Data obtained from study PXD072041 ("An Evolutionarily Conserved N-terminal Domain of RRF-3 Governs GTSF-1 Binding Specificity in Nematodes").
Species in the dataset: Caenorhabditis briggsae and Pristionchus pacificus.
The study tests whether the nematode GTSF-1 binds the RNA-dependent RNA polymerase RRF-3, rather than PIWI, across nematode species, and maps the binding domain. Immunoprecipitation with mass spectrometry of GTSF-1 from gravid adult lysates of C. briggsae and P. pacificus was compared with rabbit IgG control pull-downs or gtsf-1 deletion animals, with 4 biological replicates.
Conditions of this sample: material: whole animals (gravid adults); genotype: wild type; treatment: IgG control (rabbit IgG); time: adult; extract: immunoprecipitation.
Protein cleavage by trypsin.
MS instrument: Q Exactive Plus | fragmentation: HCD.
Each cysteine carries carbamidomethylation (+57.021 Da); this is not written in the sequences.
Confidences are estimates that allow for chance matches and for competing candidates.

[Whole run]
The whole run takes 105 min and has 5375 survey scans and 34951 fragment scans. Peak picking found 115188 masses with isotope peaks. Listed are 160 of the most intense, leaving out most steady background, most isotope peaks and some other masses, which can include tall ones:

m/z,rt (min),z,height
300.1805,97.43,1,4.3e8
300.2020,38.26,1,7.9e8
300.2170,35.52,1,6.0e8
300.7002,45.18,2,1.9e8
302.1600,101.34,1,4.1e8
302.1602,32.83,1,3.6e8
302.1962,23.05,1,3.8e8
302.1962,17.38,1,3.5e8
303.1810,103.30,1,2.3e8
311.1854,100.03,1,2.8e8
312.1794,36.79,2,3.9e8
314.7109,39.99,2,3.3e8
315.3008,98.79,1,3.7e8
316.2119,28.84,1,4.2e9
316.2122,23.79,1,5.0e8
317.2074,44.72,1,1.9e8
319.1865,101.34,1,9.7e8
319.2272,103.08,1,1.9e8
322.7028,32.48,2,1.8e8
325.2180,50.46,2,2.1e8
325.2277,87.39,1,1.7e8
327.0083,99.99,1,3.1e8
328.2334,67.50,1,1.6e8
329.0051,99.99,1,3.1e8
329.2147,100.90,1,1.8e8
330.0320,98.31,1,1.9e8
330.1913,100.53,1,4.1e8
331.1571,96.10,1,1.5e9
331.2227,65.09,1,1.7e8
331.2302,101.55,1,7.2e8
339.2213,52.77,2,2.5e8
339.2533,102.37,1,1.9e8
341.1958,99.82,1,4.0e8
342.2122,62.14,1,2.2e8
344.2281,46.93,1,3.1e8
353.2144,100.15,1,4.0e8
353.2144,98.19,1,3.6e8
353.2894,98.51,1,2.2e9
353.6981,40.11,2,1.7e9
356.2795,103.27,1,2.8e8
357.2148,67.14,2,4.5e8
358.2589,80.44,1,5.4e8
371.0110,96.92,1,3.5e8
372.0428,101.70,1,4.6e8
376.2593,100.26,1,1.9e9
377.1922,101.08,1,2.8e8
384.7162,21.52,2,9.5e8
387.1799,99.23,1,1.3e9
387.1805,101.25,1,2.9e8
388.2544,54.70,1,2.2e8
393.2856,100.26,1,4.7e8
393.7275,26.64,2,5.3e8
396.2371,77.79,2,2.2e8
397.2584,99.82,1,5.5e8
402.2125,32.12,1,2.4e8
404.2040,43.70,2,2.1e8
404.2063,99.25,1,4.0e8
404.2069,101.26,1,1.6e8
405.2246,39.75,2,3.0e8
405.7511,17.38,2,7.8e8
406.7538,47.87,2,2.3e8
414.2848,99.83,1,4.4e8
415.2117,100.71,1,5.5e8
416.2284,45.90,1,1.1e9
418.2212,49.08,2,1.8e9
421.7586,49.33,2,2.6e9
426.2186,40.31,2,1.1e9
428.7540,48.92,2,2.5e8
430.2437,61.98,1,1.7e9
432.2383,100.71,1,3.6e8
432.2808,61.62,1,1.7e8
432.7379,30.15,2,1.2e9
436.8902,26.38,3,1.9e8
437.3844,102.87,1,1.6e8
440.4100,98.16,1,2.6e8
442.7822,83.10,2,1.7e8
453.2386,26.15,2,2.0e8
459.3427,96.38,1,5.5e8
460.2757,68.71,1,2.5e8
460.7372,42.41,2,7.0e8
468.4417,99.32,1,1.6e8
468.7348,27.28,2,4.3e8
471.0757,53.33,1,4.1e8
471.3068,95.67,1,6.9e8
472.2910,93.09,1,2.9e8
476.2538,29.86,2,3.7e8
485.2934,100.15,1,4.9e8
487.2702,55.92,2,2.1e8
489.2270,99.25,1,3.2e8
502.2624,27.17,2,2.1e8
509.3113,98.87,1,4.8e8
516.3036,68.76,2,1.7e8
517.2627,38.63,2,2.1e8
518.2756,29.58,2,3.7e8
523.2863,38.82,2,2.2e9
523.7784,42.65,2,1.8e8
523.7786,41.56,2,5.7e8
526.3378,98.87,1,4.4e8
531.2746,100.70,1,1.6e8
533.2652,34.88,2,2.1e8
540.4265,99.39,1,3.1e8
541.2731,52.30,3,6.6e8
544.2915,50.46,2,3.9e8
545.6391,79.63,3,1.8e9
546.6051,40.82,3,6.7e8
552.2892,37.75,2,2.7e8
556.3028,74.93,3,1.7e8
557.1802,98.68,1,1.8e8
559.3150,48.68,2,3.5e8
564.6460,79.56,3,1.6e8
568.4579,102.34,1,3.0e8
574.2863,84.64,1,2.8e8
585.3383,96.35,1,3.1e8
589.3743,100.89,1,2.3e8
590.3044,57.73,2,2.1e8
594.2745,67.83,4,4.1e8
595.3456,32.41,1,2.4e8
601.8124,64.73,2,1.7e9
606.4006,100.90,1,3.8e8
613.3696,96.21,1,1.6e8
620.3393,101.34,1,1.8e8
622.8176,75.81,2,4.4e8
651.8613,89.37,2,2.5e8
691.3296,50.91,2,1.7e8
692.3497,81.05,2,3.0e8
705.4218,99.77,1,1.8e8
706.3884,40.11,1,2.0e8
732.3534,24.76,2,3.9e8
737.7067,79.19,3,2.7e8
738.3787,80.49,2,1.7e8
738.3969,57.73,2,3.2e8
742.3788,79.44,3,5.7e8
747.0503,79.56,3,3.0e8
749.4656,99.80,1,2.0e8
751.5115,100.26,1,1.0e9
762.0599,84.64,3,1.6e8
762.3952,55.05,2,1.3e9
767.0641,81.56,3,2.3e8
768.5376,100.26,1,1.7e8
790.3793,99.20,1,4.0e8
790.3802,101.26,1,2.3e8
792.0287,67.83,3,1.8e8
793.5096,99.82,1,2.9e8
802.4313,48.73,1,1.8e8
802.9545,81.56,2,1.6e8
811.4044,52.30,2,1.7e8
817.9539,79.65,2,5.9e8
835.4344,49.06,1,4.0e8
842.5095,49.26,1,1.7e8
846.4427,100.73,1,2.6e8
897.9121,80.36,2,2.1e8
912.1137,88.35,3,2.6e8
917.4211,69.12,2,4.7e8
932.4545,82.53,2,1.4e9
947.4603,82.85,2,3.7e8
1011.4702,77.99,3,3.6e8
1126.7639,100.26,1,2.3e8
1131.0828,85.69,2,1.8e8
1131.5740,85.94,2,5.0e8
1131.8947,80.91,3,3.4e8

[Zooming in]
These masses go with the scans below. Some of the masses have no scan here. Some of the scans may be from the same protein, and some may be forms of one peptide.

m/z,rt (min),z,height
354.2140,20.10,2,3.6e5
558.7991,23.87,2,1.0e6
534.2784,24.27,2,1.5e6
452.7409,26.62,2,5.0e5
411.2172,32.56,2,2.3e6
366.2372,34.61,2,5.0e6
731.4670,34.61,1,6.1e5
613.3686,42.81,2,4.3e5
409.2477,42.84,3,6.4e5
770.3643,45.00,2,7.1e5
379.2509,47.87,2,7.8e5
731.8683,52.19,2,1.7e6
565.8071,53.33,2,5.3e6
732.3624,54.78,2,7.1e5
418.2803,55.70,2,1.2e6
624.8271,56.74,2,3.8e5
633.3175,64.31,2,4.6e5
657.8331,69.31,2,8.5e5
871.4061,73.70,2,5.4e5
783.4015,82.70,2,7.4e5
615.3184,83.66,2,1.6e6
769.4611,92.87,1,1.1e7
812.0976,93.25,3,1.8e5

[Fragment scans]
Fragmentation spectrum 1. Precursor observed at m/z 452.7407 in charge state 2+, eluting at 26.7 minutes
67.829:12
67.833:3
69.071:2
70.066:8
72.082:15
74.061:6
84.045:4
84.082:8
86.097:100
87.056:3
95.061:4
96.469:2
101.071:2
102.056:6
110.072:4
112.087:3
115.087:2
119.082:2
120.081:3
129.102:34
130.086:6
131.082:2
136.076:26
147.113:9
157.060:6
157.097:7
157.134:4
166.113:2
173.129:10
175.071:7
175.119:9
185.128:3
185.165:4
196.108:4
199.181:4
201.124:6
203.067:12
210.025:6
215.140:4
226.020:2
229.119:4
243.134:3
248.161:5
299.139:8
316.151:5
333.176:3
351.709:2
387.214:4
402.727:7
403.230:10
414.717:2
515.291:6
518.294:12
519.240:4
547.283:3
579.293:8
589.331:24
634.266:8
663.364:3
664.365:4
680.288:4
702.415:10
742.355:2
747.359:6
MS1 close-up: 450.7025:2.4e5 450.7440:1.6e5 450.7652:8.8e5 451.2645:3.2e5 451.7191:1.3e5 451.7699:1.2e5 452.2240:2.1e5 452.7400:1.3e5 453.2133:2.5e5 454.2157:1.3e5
Fragment annotation:
147.11 → y1 +K
248.16 → y2 +T
518.29 → y5 +GNV
589.33 → y6 +A
702.42 → y7 +I
351.71 → y7²⁺
203.07 → b2 +SD
316.15 → b3 +I
129.10 → y1-H2O
130.09 → y1-NH3
175.07 → a2
157.13 → IA-CO internal
173.13 → VT-CO internal
185.13 → IA internal
201.12 → VT internal
229.12 → DI internal
72.08 → immonium V
74.06 → immonium T
84.08 → immonium K-NH3
86.10 → immonium L/I
87.06 → immonium N
Candidate sequences:
  SDIAGNVTK	more likely than not
From: GLTP domain-containing protein (WBGene00276451, A0A2A6CI46, Pristionchus pacificus), if the peptide is right

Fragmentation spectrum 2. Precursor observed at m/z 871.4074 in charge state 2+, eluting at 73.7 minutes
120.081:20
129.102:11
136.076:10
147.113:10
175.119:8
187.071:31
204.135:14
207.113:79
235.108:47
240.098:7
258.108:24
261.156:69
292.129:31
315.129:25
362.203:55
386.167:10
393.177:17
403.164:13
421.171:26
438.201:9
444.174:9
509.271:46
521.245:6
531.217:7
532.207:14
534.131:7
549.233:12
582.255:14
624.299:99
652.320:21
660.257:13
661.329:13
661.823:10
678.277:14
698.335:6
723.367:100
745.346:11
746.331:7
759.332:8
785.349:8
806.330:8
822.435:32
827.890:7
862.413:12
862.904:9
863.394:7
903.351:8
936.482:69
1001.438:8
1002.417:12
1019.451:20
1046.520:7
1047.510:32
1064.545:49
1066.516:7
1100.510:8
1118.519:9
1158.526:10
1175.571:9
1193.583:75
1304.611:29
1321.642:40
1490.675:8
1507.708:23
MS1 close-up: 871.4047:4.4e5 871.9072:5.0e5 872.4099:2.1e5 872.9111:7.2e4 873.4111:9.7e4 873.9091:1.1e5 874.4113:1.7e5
Fragment annotation:
147.11 → y1 +K
204.14 → y2 +G
261.16 → y3 +G
362.20 → y4 +T
509.27 → y5 +F
624.30 → y6 +D
723.37 → y7 +V
822.44 → y8 +V
936.48 → y9 +N
1064.55 → y10 +Q
1193.58 → y11 +E
1321.64 → y12 +Q
661.33 → y12²⁺
1507.71 → y14 +GE
827.89 → y15²⁺ +F
235.11 → b2 +SF
292.13 → b3 +G
421.17 → b4 +E
549.23 → b5 +Q
678.28 → b6 +E
806.33 → b7 +Q
1019.45 → b9 +NV
1118.52 → b10 +V
129.10 → y1-H2O
1046.52 → y10-H2O
1047.51 → y10-NH3
1175.57 → y11-H2O
1304.61 → y12-NH3
652.32 → y12-H2O²⁺
1490.68 → y14-NH3
745.35 → y14-H2O²⁺
403.16 → b4-H2O
531.22 → b5-H2O
532.21 → b5-NH3
660.26 → b6-H2O
903.35 → b8-NH3
1001.44 → b9-H2O
1002.42 → b9-NH3
1100.51 → b10-H2O
207.11 → a2
393.18 → a4
862.41 → precursor-H2O²⁺
862.90 → precursor-NH3²⁺
187.07 → GE internal
240.10 → EQ-H2O internal
258.11 → EQ internal
315.13 → GEQ internal
386.17 → QEQ internal
444.17 → GEQE internal
120.08 → immonium F
Candidate sequences:
  SFGEQEQNVVDFTGGK	almost certain
From: VWA domain-containing protein (WBGene00117461, A0A2A6CH16, Pristionchus pacificus)

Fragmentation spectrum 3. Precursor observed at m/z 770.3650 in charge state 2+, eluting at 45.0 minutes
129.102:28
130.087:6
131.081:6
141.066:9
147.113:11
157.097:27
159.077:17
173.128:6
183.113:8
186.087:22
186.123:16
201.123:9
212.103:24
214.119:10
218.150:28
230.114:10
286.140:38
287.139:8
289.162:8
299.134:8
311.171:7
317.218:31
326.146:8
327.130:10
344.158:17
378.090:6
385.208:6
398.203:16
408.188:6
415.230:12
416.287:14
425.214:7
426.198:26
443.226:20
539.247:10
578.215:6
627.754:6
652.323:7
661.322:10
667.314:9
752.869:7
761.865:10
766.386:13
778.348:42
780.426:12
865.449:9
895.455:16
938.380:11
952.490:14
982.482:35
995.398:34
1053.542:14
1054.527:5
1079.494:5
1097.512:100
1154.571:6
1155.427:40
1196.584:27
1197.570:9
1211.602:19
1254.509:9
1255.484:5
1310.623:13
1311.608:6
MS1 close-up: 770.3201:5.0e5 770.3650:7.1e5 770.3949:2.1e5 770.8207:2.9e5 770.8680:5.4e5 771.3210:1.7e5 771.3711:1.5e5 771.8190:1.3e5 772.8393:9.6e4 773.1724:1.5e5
Fragment annotation:
147.11 → y1 +K
218.15 → y2 +A
317.22 → y3 +V
416.29 → y4 +V
780.43 → y7 +SNY
895.46 → y8 +D
982.48 → y9 +S
1097.51 → y10 +D
1196.58 → y11 +V
1310.62 → y12 +N
159.08 → b2 +GT
230.11 → b3 +A
344.16 → b4 +N
443.23 → b5 +V
129.10 → y1-H2O
130.09 → y1-NH3
201.12 → y2-NH3
1079.49 → y10-H2O
141.07 → b2-H2O
212.10 → b3-H2O
326.15 → b4-H2O
327.13 → b4-NH3
425.21 → b5-H2O
426.20 → b5-NH3
131.08 → a2
415.23 → a5
186.09 → AN internal
186.12 → NV-CO internal
214.12 → NV internal
Candidate sequences:
  GTANVDSDSNYVVAK	highly likely
From: VWA domain-containing protein (WBGene00117461, A0A2A6CH16, Pristionchus pacificus)
Likely co-fragmented peptide: GVEVCGCPDNYGGR (2+), giving b2 157.10, b3 286.14, y3 289.16, b4 385.21, y7 778.35, y8 938.38, y9 995.40, y10 1155.43, y11 1254.51

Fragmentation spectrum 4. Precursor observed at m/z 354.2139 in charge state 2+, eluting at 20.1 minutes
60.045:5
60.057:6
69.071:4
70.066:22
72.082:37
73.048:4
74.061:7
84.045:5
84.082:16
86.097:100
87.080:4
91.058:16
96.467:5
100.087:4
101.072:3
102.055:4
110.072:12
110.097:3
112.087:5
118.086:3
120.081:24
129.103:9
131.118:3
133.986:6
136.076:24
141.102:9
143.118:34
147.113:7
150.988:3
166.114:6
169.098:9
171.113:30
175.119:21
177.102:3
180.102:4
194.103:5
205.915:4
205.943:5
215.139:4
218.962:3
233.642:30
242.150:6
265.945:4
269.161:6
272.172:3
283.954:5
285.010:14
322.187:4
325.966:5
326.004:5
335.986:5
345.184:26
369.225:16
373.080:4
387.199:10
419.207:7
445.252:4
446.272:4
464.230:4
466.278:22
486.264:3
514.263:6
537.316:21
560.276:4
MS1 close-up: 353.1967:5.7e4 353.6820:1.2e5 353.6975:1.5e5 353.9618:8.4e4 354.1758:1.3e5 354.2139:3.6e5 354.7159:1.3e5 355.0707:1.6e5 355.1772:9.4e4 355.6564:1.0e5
Fragment annotation:
175.12 → y1 +R
272.17 → y2 +P
369.23 → y3 +P
466.28 → y4 +P
233.64 → y4²⁺
537.32 → y5 +A
269.16 → y5²⁺
171.11 → b2 +AV
242.15 → b3 +A
143.12 → a2
70.07 → immonium P
72.08 → immonium V
112.09 → immonium R-NH3
Candidate sequences:
  AVAPPPR	more likely than not
From: Uncharacterized protein (WBGene00118206, A0A2A6CZ65, Pristionchus pacificus), if the peptide is right

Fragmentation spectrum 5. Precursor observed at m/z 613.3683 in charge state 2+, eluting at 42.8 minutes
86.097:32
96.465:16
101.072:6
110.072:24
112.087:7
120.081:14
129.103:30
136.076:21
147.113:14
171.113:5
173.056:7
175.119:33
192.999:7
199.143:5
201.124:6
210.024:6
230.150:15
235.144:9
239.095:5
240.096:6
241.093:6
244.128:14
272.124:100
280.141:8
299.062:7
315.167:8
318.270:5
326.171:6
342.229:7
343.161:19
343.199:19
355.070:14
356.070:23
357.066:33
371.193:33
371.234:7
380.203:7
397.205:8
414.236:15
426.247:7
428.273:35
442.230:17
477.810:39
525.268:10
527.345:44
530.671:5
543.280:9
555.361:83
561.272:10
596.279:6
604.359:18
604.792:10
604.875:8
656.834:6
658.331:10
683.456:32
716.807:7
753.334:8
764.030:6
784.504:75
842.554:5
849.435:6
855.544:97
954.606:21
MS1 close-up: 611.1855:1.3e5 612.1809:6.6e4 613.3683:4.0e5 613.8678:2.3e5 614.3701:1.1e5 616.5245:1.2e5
Fragment annotation:
175.12 → y1 +R
555.36 → y5
683.46 → y6 +K
342.23 → y6²⁺
784.50 → y7 +T
855.54 → y8 +A
428.27 → y8²⁺
954.61 → y9 +V
477.81 → y9²⁺
527.35 → y10²⁺ +V
173.06 → b2 +GD
272.12 → b3 +V
371.19 → b4 +V
442.23 → b5 +A
543.28 → b6 +T
525.27 → b6-H2O
244.13 → a3
343.20 → a4
414.24 → a5
604.36 → precursor-H2O²⁺
171.11 → VA internal
199.14 → VV internal
230.15 → TK internal
86.10 → immonium L/I
112.09 → immonium R-NH3
Candidate sequences:
  GDVVATKPVLAR	almost certain
From: VWA domain-containing protein (WBGene00117461, A0A2A6CH16, Pristionchus pacificus)

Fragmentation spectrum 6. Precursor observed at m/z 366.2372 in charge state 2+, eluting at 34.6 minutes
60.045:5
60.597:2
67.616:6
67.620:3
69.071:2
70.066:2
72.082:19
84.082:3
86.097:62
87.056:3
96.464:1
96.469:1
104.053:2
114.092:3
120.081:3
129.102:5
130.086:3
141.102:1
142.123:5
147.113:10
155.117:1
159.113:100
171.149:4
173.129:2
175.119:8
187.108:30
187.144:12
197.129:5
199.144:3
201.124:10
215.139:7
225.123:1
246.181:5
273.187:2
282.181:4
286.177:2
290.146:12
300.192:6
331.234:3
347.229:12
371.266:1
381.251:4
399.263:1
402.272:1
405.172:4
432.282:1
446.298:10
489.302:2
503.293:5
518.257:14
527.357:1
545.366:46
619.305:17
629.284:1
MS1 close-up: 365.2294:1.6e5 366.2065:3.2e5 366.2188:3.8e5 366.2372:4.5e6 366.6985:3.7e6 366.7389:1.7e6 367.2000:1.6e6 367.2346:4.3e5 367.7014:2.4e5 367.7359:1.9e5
Fragment annotation:
147.11 → y1 +K
246.18 → y2 +V
347.23 → y3 +T
446.30 → y4 +V
545.37 → y5 +V
273.19 → y5²⁺
187.11 → b2 +SV
286.18 → b3 +V
129.10 → y1-H2O
130.09 → y1-NH3
215.14 → y4-NH3²⁺
527.36 → y5-H2O
60.05 → a1
159.11 → a2
171.15 → VV-CO internal
173.13 → VT-CO internal
199.14 → VV internal
201.12 → VT internal
282.18 → VVT-H2O internal
300.19 → VVT internal
399.26 → VVVT internal
72.08 → immonium V
84.08 → immonium K-NH3
Candidate sequences:
  SVVVTVK	highly likely
From: Large ribosomal subunit protein eL28 (WBGene00096590, A0A454XI72, Pristionchus pacificus)

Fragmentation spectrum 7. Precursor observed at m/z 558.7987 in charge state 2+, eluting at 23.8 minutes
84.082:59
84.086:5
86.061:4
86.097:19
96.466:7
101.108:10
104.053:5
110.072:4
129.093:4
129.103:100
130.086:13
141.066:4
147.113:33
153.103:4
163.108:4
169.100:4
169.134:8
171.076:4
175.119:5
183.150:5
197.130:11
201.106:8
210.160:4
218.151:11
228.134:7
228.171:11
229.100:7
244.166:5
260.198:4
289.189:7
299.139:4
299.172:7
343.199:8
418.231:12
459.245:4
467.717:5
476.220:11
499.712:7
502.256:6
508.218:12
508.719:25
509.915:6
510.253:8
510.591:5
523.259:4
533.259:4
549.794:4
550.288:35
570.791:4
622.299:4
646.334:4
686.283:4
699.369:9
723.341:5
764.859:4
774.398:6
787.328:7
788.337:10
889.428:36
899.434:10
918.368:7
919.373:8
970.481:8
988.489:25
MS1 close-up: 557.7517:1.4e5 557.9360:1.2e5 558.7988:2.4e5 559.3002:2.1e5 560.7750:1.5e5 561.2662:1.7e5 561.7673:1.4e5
Fragment annotation:
147.11 → y1 +K
218.15 → y2 +A
289.19 → y3 +A
418.23 → y4 +E
533.26 → y5 +D
646.33 → y6 +L
774.40 → y7 +Q
889.43 → y8 +D
988.49 → y9 +V
228.17 → b2 +KV
343.20 → b3 +D
699.37 → b6 +QLD
970.48 → b9 +EAA
129.10 → y1-H2O
130.09 → y1-NH3
210.16 → b2-H2O
101.11 → a1
549.79 → precursor-H2O²⁺
550.29 → precursor-NH3²⁺
84.08 → immonium K-NH3
86.10 → immonium L/I
Candidate sequences:
  KVDQLDEAAK	almost certain
From: Uncharacterized protein (WBGene00118206, A0A2A6CZ65, Pristionchus pacificus)

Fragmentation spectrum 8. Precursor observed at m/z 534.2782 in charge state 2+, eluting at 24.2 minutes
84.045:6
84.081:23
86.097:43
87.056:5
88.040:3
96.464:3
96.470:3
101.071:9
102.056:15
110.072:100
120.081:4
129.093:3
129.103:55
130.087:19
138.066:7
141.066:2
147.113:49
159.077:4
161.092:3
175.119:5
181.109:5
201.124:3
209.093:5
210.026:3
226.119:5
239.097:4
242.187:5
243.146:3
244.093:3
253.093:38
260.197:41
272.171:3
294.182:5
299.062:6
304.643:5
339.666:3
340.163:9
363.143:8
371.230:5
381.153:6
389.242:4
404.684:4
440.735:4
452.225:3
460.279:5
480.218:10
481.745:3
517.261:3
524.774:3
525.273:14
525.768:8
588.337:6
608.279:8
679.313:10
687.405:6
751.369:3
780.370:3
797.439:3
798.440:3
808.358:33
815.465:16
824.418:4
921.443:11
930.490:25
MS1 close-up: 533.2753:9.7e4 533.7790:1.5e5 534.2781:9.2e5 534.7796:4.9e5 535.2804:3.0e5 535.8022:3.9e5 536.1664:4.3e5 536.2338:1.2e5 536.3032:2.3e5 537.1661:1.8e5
Fragment annotation:
147.11 → y1 +K
260.20 → y2 +L
389.24 → y3 +E
460.28 → y4 +A
588.34 → y5 +Q
687.41 → y6 +V
815.47 → y7 +Q
930.49 → y8 +D
253.09 → b2 +HD
381.15 → b3 +Q
480.22 → b4 +V
608.28 → b5 +Q
304.64 → b5²⁺
679.31 → b6 +A
340.16 → b6²⁺
808.36 → b7 +E
404.68 → b7²⁺
921.44 → b8 +L
129.10 → y1-H2O
130.09 → y1-NH3
242.19 → y2-H2O
371.23 → y3-H2O
798.44 → y7-NH3
363.14 → b3-H2O
452.23 → b8-H2O²⁺
525.27 → precursor-H2O²⁺
525.77 → precursor-NH3²⁺
244.09 → DQ internal
84.05 → immonium E-H2O
84.08 → immonium K-NH3
86.10 → immonium L/I
88.04 → immonium D
101.07 → immonium Q
102.06 → immonium E
110.07 → immonium H
Candidate sequences:
  HDQVQAELK	almost certain
From: VWA domain-containing protein (WBGene00117461, A0A2A6CH16, Pristionchus pacificus)

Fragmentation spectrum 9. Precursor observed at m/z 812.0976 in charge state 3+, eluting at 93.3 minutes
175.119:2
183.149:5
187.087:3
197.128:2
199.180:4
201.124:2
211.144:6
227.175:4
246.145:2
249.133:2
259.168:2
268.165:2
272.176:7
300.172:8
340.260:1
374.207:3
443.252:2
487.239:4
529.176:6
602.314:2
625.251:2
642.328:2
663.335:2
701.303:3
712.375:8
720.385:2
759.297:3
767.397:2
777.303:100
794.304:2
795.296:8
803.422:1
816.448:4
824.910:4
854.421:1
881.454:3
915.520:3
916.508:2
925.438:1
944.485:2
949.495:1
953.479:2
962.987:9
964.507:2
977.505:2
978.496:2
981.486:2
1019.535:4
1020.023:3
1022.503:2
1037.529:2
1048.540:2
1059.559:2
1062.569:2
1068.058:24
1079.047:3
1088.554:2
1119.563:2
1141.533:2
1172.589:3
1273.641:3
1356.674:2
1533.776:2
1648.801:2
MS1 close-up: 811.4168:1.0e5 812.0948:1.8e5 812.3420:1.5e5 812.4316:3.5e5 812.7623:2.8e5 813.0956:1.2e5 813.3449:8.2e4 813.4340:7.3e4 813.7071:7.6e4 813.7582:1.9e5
Fragment annotation:
175.12 → y1 +R
720.39 → y6
1172.59 → y10
1273.64 → y11 +T
1533.78 → y13 +FL
767.40 → y13²⁺
1648.80 → y14 +D
824.91 → y14²⁺
881.45 → y15²⁺ +I
962.99 → y16²⁺ +Y
1019.54 → y17²⁺ +L
1068.06 → y18²⁺ +P
712.38 → y18³⁺
300.17 → b2 +IW
1048.54 → b8
602.31 → y5-NH3
816.45 → y7-NH3
1059.56 → y18-NH3²⁺
272.18 → a2
374.21 → PLY internal
Candidate sequences:
  IWPLYIDFLTSHDITETTIR	almost certain
From: Uncharacterized protein (WBGene00118206, A0A2A6CZ65, Pristionchus pacificus)

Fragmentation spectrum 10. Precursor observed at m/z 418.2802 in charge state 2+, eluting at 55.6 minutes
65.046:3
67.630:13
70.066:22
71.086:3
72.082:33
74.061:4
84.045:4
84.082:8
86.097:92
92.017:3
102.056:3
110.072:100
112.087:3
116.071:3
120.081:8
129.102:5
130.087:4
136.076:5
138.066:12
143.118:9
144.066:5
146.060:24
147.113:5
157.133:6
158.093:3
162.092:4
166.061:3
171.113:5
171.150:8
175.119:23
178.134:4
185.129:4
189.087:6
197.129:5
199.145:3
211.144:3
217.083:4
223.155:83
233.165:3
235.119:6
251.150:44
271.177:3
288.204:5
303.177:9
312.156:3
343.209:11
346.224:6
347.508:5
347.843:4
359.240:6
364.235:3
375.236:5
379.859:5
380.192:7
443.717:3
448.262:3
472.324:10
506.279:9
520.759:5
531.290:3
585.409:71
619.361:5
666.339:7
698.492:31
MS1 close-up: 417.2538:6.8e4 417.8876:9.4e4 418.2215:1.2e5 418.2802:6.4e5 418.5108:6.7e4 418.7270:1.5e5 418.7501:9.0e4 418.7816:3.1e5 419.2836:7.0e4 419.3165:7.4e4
Fragment annotation:
175.12 → y1 +R
288.20 → y2 +L
585.41 → y5 +VVV
698.49 → y6 +I
251.15 → b2 +HI
158.09 → y1-NH3
271.18 → y2-NH3
223.16 → a2
171.15 → VV-CO internal
199.15 → VV internal
72.08 → immonium V
86.10 → immonium L/I
110.07 → immonium H
112.09 → immonium R-NH3
Candidate sequences:
  HIVVVLR	less likely
From: Protein CBR-CPT-6 (cpt-6, A8XUE8, Caenorhabditis briggsae), if the peptide is right

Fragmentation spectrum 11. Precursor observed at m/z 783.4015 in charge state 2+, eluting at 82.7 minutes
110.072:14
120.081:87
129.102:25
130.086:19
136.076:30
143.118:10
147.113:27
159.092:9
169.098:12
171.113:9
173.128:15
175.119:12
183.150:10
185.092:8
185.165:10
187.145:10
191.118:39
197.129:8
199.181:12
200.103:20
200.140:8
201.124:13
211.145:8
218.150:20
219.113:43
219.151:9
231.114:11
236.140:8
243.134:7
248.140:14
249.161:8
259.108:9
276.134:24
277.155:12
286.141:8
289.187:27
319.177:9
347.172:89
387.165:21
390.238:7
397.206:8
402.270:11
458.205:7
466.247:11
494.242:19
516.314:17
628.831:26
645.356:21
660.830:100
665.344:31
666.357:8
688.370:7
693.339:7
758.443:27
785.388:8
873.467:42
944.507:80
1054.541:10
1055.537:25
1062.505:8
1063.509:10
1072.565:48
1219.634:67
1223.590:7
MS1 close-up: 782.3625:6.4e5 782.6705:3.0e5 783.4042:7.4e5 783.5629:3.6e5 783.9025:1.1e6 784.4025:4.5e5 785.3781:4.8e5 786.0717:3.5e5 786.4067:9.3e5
Fragment annotation:
147.11 → y1 +K
218.15 → y2 +A
289.19 → y3 +A
402.27 → y4 +L
516.31 → y5 +N
645.36 → y6 +E
758.44 → y7 +L
873.47 → y8 +D
944.51 → y9 +A
1072.57 → y10 +Q
1219.63 → y11 +F
219.11 → b2 +FA
347.17 → b3 +Q
494.24 → b4 +F
693.34 → b6 +QA
129.10 → y1-H2O
130.09 → y1-NH3
200.14 → y2-H2O
201.12 → y2-NH3
1055.54 → y10-NH3
665.34 → y12-H2O²⁺
191.12 → a2
319.18 → a3
466.25 → a4
200.10 → AQ internal
243.13 → LE internal
248.14 → QF-CO internal
276.13 → QF internal
120.08 → immonium F
Candidate sequences:
  FAQFQADLENLAAK	almost certain
From: VWA domain-containing protein (WBGene00117461, A0A2A6CH16, Pristionchus pacificus)

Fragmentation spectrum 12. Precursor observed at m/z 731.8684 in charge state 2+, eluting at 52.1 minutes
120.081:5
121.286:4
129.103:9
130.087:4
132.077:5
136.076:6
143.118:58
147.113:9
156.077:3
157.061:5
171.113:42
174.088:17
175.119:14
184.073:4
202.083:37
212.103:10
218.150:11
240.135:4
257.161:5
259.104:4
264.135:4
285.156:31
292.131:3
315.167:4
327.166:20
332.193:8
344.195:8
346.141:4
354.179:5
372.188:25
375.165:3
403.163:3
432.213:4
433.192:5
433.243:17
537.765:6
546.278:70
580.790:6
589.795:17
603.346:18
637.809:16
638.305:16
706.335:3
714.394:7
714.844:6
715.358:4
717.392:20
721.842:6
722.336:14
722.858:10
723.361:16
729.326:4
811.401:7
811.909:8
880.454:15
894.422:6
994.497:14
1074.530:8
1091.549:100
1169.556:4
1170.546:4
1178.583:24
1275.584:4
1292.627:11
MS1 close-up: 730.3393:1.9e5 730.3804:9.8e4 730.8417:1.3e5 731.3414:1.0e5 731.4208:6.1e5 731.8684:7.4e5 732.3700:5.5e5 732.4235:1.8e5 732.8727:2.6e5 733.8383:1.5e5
Fragment annotation:
147.11 → y1 +K
218.15 → y2 +A
332.19 → y3 +N
433.24 → y4 +T
603.35 → y6 +GL
717.39 → y7 +N
880.45 → y8 +Y
994.50 → y9 +N
1091.55 → y10 +P
546.28 → y10²⁺
1178.58 → y11 +S
589.80 → y11²⁺
1292.63 → y12 +N
171.11 → b2 +GI
285.16 → b3 +N
372.19 → b4 +S
129.10 → y1-H2O
130.09 → y1-NH3
315.17 → y3-NH3
432.21 → y8-NH3²⁺
1074.53 → y10-NH3
537.77 → y10-NH3²⁺
580.79 → y11-H2O²⁺
637.81 → y12-H2O²⁺
638.31 → y12-NH3²⁺
354.18 → b4-H2O
729.33 → b7-NH3
143.12 → a2
257.16 → a3
344.20 → a4
722.86 → precursor-H2O²⁺
723.36 → precursor-NH3²⁺
174.09 → NS-CO internal
184.07 → NS-H2O internal
202.08 → NS internal
212.10 → PN internal
375.17 → PNY internal
136.08 → immonium Y
Candidate sequences:
  GINSPNYNGLTNAK	almost certain
From: Large ribosomal subunit protein eL28 (WBGene00096590, A0A454XI72, Pristionchus pacificus)

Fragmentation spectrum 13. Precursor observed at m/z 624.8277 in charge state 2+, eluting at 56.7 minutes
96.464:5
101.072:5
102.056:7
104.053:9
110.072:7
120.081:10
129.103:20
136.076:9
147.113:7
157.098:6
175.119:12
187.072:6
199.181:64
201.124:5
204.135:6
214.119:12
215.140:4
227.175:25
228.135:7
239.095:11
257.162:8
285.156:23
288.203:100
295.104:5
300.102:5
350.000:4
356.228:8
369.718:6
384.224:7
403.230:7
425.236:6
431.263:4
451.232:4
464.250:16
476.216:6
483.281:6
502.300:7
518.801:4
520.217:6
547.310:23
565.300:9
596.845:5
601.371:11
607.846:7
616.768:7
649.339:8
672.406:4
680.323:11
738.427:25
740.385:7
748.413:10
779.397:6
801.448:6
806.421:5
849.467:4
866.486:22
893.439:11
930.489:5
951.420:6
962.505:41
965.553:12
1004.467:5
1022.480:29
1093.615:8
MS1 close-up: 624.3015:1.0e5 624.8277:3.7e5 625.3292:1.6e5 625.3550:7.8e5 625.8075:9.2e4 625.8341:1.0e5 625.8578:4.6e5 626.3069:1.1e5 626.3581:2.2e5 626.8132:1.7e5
Fragment annotation:
147.11 → y1 +K
204.14 → y2 +G
464.25 → y4 +PY
565.30 → y5 +T
680.32 → y6 +D
779.40 → y7 +V
893.44 → y8 +N
1022.48 → y9 +E
227.18 → b2 +LI
129.10 → y1-H2O
1004.47 → y9-H2O
199.18 → a2
102.06 → immonium E
136.08 → immonium Y
Candidate sequences:
  LIENVDTPYGK	almost certain
From: S-methyl-5'-thioadenosine phosphorylase (WBGene00112165, A0A2A6B624, Pristionchus pacificus)
Likely co-fragmented peptide: GVGAVQHVVDLR (2+), giving b2 157.10, y1 175.12, b3 214.12, b4 285.16, y2 288.20, b5 384.22, y3 403.23, y4 502.30, y5 601.37, b7 649.34, y6 738.43, b8 748.41, y7 866.49, b10 962.51, y8 965.55, y10 1093.62

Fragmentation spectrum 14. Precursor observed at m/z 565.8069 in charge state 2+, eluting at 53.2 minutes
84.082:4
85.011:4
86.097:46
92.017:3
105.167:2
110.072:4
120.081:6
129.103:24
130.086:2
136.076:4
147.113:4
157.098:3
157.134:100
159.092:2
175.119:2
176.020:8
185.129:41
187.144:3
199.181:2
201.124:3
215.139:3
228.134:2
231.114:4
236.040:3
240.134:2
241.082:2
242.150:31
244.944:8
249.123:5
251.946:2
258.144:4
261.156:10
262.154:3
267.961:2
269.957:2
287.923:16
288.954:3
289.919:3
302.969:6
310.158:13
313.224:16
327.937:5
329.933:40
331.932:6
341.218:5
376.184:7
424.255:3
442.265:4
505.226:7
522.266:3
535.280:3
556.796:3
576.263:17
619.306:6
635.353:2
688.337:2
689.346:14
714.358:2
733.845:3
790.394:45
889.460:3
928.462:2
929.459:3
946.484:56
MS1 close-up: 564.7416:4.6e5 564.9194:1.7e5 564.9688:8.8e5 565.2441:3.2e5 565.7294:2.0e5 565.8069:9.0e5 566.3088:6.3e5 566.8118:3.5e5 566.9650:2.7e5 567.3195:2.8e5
Fragment annotation:
147.11 → y1 +K
261.16 → y2 +N
376.18 → y3 +D
505.23 → y4 +E
576.26 → y5 +A
689.35 → y6 +L
790.39 → y7 +T
889.46 → y8 +V
946.48 → y9 +G
185.13 → b2 +AI
242.15 → b3 +G
341.22 → b4 +V
442.27 → b5 +T
129.10 → y1-H2O
130.09 → y1-NH3
929.46 → y9-NH3
424.26 → b5-H2O
157.13 → a2
313.22 → a4
556.80 → precursor-H2O²⁺
157.10 → GV internal
187.14 → TL-CO internal
201.12 → VT internal
215.14 → TL internal
240.13 → GVT-H2O internal
258.14 → GVT internal
84.08 → immonium K-NH3
86.10 → immonium L/I
Candidate sequences:
  AIGVTLAEDNK	almost certain
From: Large ribosomal subunit protein eL28 (WBGene00096590, A0A454XI72, Pristionchus pacificus)

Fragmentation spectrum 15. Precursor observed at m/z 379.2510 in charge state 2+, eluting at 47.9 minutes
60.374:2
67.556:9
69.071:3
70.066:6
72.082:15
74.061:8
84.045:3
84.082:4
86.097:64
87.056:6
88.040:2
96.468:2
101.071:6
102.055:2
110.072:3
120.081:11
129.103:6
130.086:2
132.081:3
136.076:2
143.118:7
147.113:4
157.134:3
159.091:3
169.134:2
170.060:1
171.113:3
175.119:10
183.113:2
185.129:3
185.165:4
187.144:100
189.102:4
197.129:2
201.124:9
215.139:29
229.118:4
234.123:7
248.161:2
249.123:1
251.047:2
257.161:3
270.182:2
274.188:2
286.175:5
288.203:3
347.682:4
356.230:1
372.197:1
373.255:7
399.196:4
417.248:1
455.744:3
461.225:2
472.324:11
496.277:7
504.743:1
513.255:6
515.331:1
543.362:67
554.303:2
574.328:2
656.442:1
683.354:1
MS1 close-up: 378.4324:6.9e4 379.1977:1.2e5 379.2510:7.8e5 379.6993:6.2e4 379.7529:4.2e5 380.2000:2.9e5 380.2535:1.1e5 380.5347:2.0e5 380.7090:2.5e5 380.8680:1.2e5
Fragment annotation:
175.12 → y1 +R
274.19 → y2 +V
373.26 → y3 +V
472.32 → y4 +V
543.36 → y5 +A
656.44 → y6 +L
215.14 → b2 +TL
286.18 → b3 +A
257.16 → y2-NH3
356.23 → y3-NH3
197.13 → b2-H2O
74.06 → a1
187.14 → a2
143.12 → AV-CO internal
157.13 → LA-CO internal
171.11 → AV internal
185.13 → LA internal
270.18 → AVV internal
72.08 → immonium V
86.10 → immonium L/I
Candidate sequences:
  TLAVVVR	almost certain
From: VWA domain-containing protein (WBGene00117461, A0A2A6CH16, Pristionchus pacificus)

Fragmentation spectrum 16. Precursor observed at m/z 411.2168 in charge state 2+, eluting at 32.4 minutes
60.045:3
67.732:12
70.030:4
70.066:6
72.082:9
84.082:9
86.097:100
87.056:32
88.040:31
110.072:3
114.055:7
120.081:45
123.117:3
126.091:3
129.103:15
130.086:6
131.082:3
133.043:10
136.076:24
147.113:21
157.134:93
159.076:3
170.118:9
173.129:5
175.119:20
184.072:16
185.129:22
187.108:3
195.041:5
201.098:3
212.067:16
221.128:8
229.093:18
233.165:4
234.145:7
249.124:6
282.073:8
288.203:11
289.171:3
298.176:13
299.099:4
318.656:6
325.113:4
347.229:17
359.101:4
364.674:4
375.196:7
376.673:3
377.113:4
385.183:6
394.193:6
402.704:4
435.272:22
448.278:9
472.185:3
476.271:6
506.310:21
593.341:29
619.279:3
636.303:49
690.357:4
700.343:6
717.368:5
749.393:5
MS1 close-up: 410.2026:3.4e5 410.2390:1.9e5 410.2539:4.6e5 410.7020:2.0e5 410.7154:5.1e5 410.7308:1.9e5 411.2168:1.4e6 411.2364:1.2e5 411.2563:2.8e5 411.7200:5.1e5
Fragment annotation:
175.12 → y1 +R
288.20 → y2 +I
435.27 → y3 +F
506.31 → y4 +A
593.34 → y5 +S
229.09 → b2 +NN
690.36 → y6-NH3
212.07 → b2-NH3
299.10 → b3-NH3
87.06 → a1
201.10 → a2
402.70 → precursor-NH3²⁺
60.05 → immonium S
86.10 → immonium L/I
120.08 → immonium F
Candidate sequences:
  NNSAFIR	almost certain
From: Large ribosomal subunit protein eL28 (WBGene00096590, A0A454XI72, Pristionchus pacificus)

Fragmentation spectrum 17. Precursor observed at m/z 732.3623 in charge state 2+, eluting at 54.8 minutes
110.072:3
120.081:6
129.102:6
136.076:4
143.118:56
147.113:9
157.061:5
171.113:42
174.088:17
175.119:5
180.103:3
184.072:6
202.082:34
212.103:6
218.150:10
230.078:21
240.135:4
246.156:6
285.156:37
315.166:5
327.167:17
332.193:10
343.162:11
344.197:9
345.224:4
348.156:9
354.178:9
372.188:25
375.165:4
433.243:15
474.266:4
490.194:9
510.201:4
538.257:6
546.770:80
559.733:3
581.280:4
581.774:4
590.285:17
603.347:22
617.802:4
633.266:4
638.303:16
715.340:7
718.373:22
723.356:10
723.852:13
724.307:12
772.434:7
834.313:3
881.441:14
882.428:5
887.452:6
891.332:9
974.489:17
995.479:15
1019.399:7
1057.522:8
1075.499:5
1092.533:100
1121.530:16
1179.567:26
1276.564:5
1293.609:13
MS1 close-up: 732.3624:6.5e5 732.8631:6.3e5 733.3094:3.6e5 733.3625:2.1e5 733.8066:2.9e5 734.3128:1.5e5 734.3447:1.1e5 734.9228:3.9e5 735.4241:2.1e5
Compared with scan 12, this peptide measures about 0.99 Da heavier. The peaks in common include scan 12's b2, b3, b4, y1, y2, y3, y4 and y6. Shifted by that mass, divided by the ion's charge: that scan's y7 to 718.37, y8 to 881.44, y9 to 995.48, y10 to 1092.53, y10²⁺ to 546.77.
Fragment annotation:
147.11 → y1 +K
218.15 → y2 +A
332.19 → y3 +N
433.24 → y4 +T
603.35 → y6 +GL
718.37 → y7 +N(deam)
881.44 → y8 +Y
995.48 → y9 +N
1092.53 → y10 +P
546.77 → y10²⁺
1179.57 → y11 +S
590.29 → y11²⁺
1293.61 → y12 +N
171.11 → b2 +GI
285.16 → b3 +N
372.19 → b4 +S
129.10 → y1-H2O
315.17 → y3-NH3
1075.50 → y10-NH3
538.26 → y10-NH3²⁺
581.28 → y11-H2O²⁺
581.77 → y11-NH3²⁺
638.30 → y12-H2O²⁺
354.18 → b4-H2O
143.12 → a2
723.36 → precursor-H2O²⁺
723.85 → precursor-NH3²⁺
174.09 → NS-CO internal
184.07 → NS-H2O internal
202.08 → NS internal
212.10 → PN internal
375.17 → PNY internal
490.19 → PNYN(deam) internal
136.08 → immonium Y
Candidate sequences:
  GINSPNYN(deam)GLTNAK	almost certain
From: Large ribosomal subunit protein eL28 (WBGene00096590, A0A454XI72, Pristionchus pacificus)

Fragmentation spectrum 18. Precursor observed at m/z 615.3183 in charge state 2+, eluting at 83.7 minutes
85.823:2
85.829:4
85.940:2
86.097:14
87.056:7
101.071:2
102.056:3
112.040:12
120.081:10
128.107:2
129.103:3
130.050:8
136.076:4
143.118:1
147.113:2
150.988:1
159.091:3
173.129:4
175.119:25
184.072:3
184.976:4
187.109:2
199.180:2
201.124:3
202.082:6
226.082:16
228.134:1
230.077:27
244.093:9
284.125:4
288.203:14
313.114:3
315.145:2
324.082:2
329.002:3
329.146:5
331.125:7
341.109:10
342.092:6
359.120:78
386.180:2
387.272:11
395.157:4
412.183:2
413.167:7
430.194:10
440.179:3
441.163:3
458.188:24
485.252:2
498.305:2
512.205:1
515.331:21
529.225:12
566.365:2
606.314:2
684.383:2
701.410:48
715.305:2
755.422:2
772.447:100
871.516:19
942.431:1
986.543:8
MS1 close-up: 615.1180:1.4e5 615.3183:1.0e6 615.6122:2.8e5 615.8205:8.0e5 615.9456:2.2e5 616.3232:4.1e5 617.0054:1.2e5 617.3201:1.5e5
Fragment annotation:
175.12 → y1 +R
288.20 → y2 +I
387.27 → y3 +V
515.33 → y4 +Q
701.41 → y5 +W
772.45 → y6 +A
871.52 → y7 +V
986.54 → y8 +D
130.05 → b1 +(ac)-S
244.09 → b2 +N
359.12 → b3 +D
458.19 → b4 +V
529.23 → b5 +A
715.31 → b6 +W
942.43 → b8 +QV
498.31 → y4-NH3
684.38 → y5-NH3
755.42 → y6-NH3
226.08 → b2-H2O
341.11 → b3-H2O
342.09 → b3-NH3
440.18 → b4-H2O
441.16 → b4-NH3
512.21 → b5-NH3
102.06 → a1
331.13 → a3
430.19 → a4
606.31 → precursor-H2O²⁺
202.08 → ND-CO internal
228.13 → QV internal
230.08 → ND internal
315.15 → WQ internal
329.15 → NDV internal
386.18 → AWQ internal
485.25 → VAWQ internal
86.10 → immonium L/I
87.06 → immonium N
101.07 → immonium Q
159.09 → immonium W
Candidate sequences:
  (ac)-SNDVAWQVIR	almost certain
From: Large ribosomal subunit protein eL28 (WBGene00096590, A0A454XI72, Pristionchus pacificus)

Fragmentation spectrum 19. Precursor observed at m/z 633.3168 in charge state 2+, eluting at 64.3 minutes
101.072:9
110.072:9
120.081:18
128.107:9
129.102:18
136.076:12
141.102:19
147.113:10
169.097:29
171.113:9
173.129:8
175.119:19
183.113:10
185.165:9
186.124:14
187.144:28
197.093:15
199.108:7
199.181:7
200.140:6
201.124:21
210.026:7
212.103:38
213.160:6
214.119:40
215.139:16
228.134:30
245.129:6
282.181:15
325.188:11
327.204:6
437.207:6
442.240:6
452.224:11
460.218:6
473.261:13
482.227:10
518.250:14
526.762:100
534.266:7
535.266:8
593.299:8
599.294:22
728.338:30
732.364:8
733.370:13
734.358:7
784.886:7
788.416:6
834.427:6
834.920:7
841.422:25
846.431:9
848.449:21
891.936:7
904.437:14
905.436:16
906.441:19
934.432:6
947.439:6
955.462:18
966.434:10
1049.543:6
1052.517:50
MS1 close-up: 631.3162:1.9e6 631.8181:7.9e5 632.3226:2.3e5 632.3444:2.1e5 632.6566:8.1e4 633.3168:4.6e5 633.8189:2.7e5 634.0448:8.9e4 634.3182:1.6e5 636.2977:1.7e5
Fragment annotation:
175.12 → y1 +R
452.22 → y3 +YN
599.29 → y4 +F
728.34 → y5 +E
841.42 → y6 +L
955.46 → y7 +N
1052.52 → y8 +P
526.76 → y8²⁺
214.12 → b2 +VN
518.25 → y8-NH3²⁺
197.09 → b2-NH3
186.12 → a2
200.14 → NL-CO internal
212.10 → NP internal
228.13 → NL internal
325.19 → PNL internal
120.08 → immonium F
136.08 → immonium Y
Candidate sequences:
  VNPNLEFYNR	almost certain
From: VWA domain-containing protein (WBGene00117461, A0A2A6CH16, Pristionchus pacificus)

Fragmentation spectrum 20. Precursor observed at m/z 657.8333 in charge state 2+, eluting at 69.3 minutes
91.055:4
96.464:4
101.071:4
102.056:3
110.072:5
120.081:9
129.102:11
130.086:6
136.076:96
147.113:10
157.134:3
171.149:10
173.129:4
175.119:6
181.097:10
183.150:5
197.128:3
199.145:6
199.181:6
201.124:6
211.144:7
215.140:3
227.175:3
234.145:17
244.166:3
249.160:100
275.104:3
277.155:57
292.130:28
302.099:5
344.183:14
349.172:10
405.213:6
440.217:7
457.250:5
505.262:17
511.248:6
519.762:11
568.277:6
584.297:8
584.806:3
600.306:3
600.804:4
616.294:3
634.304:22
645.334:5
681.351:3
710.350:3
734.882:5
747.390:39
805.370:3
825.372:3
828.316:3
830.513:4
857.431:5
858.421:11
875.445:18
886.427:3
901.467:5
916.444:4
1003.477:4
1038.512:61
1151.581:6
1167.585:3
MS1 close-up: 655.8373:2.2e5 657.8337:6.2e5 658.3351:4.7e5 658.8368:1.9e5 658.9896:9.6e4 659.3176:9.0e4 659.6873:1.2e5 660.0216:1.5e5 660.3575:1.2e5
Fragment annotation:
147.11 → y1 +K
234.15 → y2 +S
349.17 → y3 +D
505.26 → y5 +GV
634.30 → y6 +E
747.39 → y7 +I
875.45 → y8 +Q
1038.51 → y9 +Y
519.76 → y9²⁺
277.16 → b2 +YL
440.22 → b3 +Y
568.28 → b4 +Q
129.10 → y1-H2O
130.09 → y1-NH3
616.29 → y6-H2O
857.43 → y8-H2O
858.42 → y8-NH3
511.25 → y9-NH3²⁺
249.16 → a2
292.13 → YQ internal
405.21 → LYQ internal
101.07 → immonium Q
102.06 → immonium E
136.08 → immonium Y
Candidate sequences:
  YLYQIEGVDSK	almost certain
From: VWA domain-containing protein (WBGene00117461, A0A2A6CH16, Pristionchus pacificus)

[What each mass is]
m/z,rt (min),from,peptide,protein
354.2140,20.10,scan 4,AVAPPPR (uncertain),"Uncharacterized protein (A0A2A6CZ65), if the peptide is right"
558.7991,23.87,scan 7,KVDQLDEAAK,Uncharacterized protein (A0A2A6CZ65)
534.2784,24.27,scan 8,HDQVQAELK,VWA domain-containing protein (A0A2A6CH16)
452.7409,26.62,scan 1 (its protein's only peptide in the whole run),SDIAGNVTK (uncertain),"GLTP domain-containing protein (A0A2A6CI46), if the peptide is right (rests on one peptide)"
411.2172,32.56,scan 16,NNSAFIR,Large ribosomal subunit protein eL28 (A0A454XI72)
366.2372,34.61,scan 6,SVVVTVK,Large ribosomal subunit protein eL28 (A0A454XI72)
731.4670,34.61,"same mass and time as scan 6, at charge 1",SVVVTVK,Large ribosomal subunit protein eL28 (A0A454XI72)
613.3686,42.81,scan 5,GDVVATKPVLAR,VWA domain-containing protein (A0A2A6CH16)
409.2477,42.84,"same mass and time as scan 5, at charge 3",GDVVATKPVLAR,VWA domain-containing protein (A0A2A6CH16)
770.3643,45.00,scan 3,GTANVDSDSNYVVAK,VWA domain-containing protein (A0A2A6CH16)
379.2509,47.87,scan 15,TLAVVVR,VWA domain-containing protein (A0A2A6CH16)
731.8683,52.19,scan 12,GINSPNYNGLTNAK,Large ribosomal subunit protein eL28 (A0A454XI72)
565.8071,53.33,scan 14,AIGVTLAEDNK,Large ribosomal subunit protein eL28 (A0A454XI72)
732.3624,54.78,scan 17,GINSPNYN(deam)GLTNAK,Large ribosomal subunit protein eL28 (A0A454XI72)
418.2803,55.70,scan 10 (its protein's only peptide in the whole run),HIVVVLR (only a guess),"cpt-6, if the peptide is right (rests on one peptide)"
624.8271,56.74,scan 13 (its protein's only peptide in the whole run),LIENVDTPYGK,S-methyl-5'-thioadenosine phosphorylase (A0A2A6B624) (rests on one peptide)
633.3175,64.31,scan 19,VNPNLEFYNR,VWA domain-containing protein (A0A2A6CH16)
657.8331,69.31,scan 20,YLYQIEGVDSK,VWA domain-containing protein (A0A2A6CH16)
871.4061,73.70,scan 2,SFGEQEQNVVDFTGGK,VWA domain-containing protein (A0A2A6CH16)
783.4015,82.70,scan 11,FAQFQADLENLAAK,VWA domain-containing protein (A0A2A6CH16)
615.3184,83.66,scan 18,(ac)-SNDVAWQVIR,Large ribosomal subunit protein eL28 (A0A454XI72)
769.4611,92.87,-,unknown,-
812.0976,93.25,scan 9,IWPLYIDFLTSHDITETTIR,Uncharacterized protein (A0A2A6CZ65)

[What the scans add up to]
- Scans 2, 3, 5, 8, 11, 15, 19 and 20: 8 peptides of VWA domain-containing protein (WBGene00117461, A0A2A6CH16, Pristionchus pacificus). These scans cover residues 264-274, 384-390, 444-457, 519-528, 1004-1019, 1157-1165, 1300-1314 and 1835-1846 of its 2335 residues.
- Scans 6, 12, 14, 16, 17 and 18: 5 peptides of Large ribosomal subunit protein eL28 (WBGene00096590, A0A454XI72, Pristionchus pacificus). These scans cover residues 2-18 and 36-67 of its 134 residues.
- Scans 7 and 9: 2 peptides of Uncharacterized protein (WBGene00118206, A0A2A6CZ65, Pristionchus pacificus). These scans cover residues 213-232 and 254-263 of its 913 residues. Scan 4 may belong here too.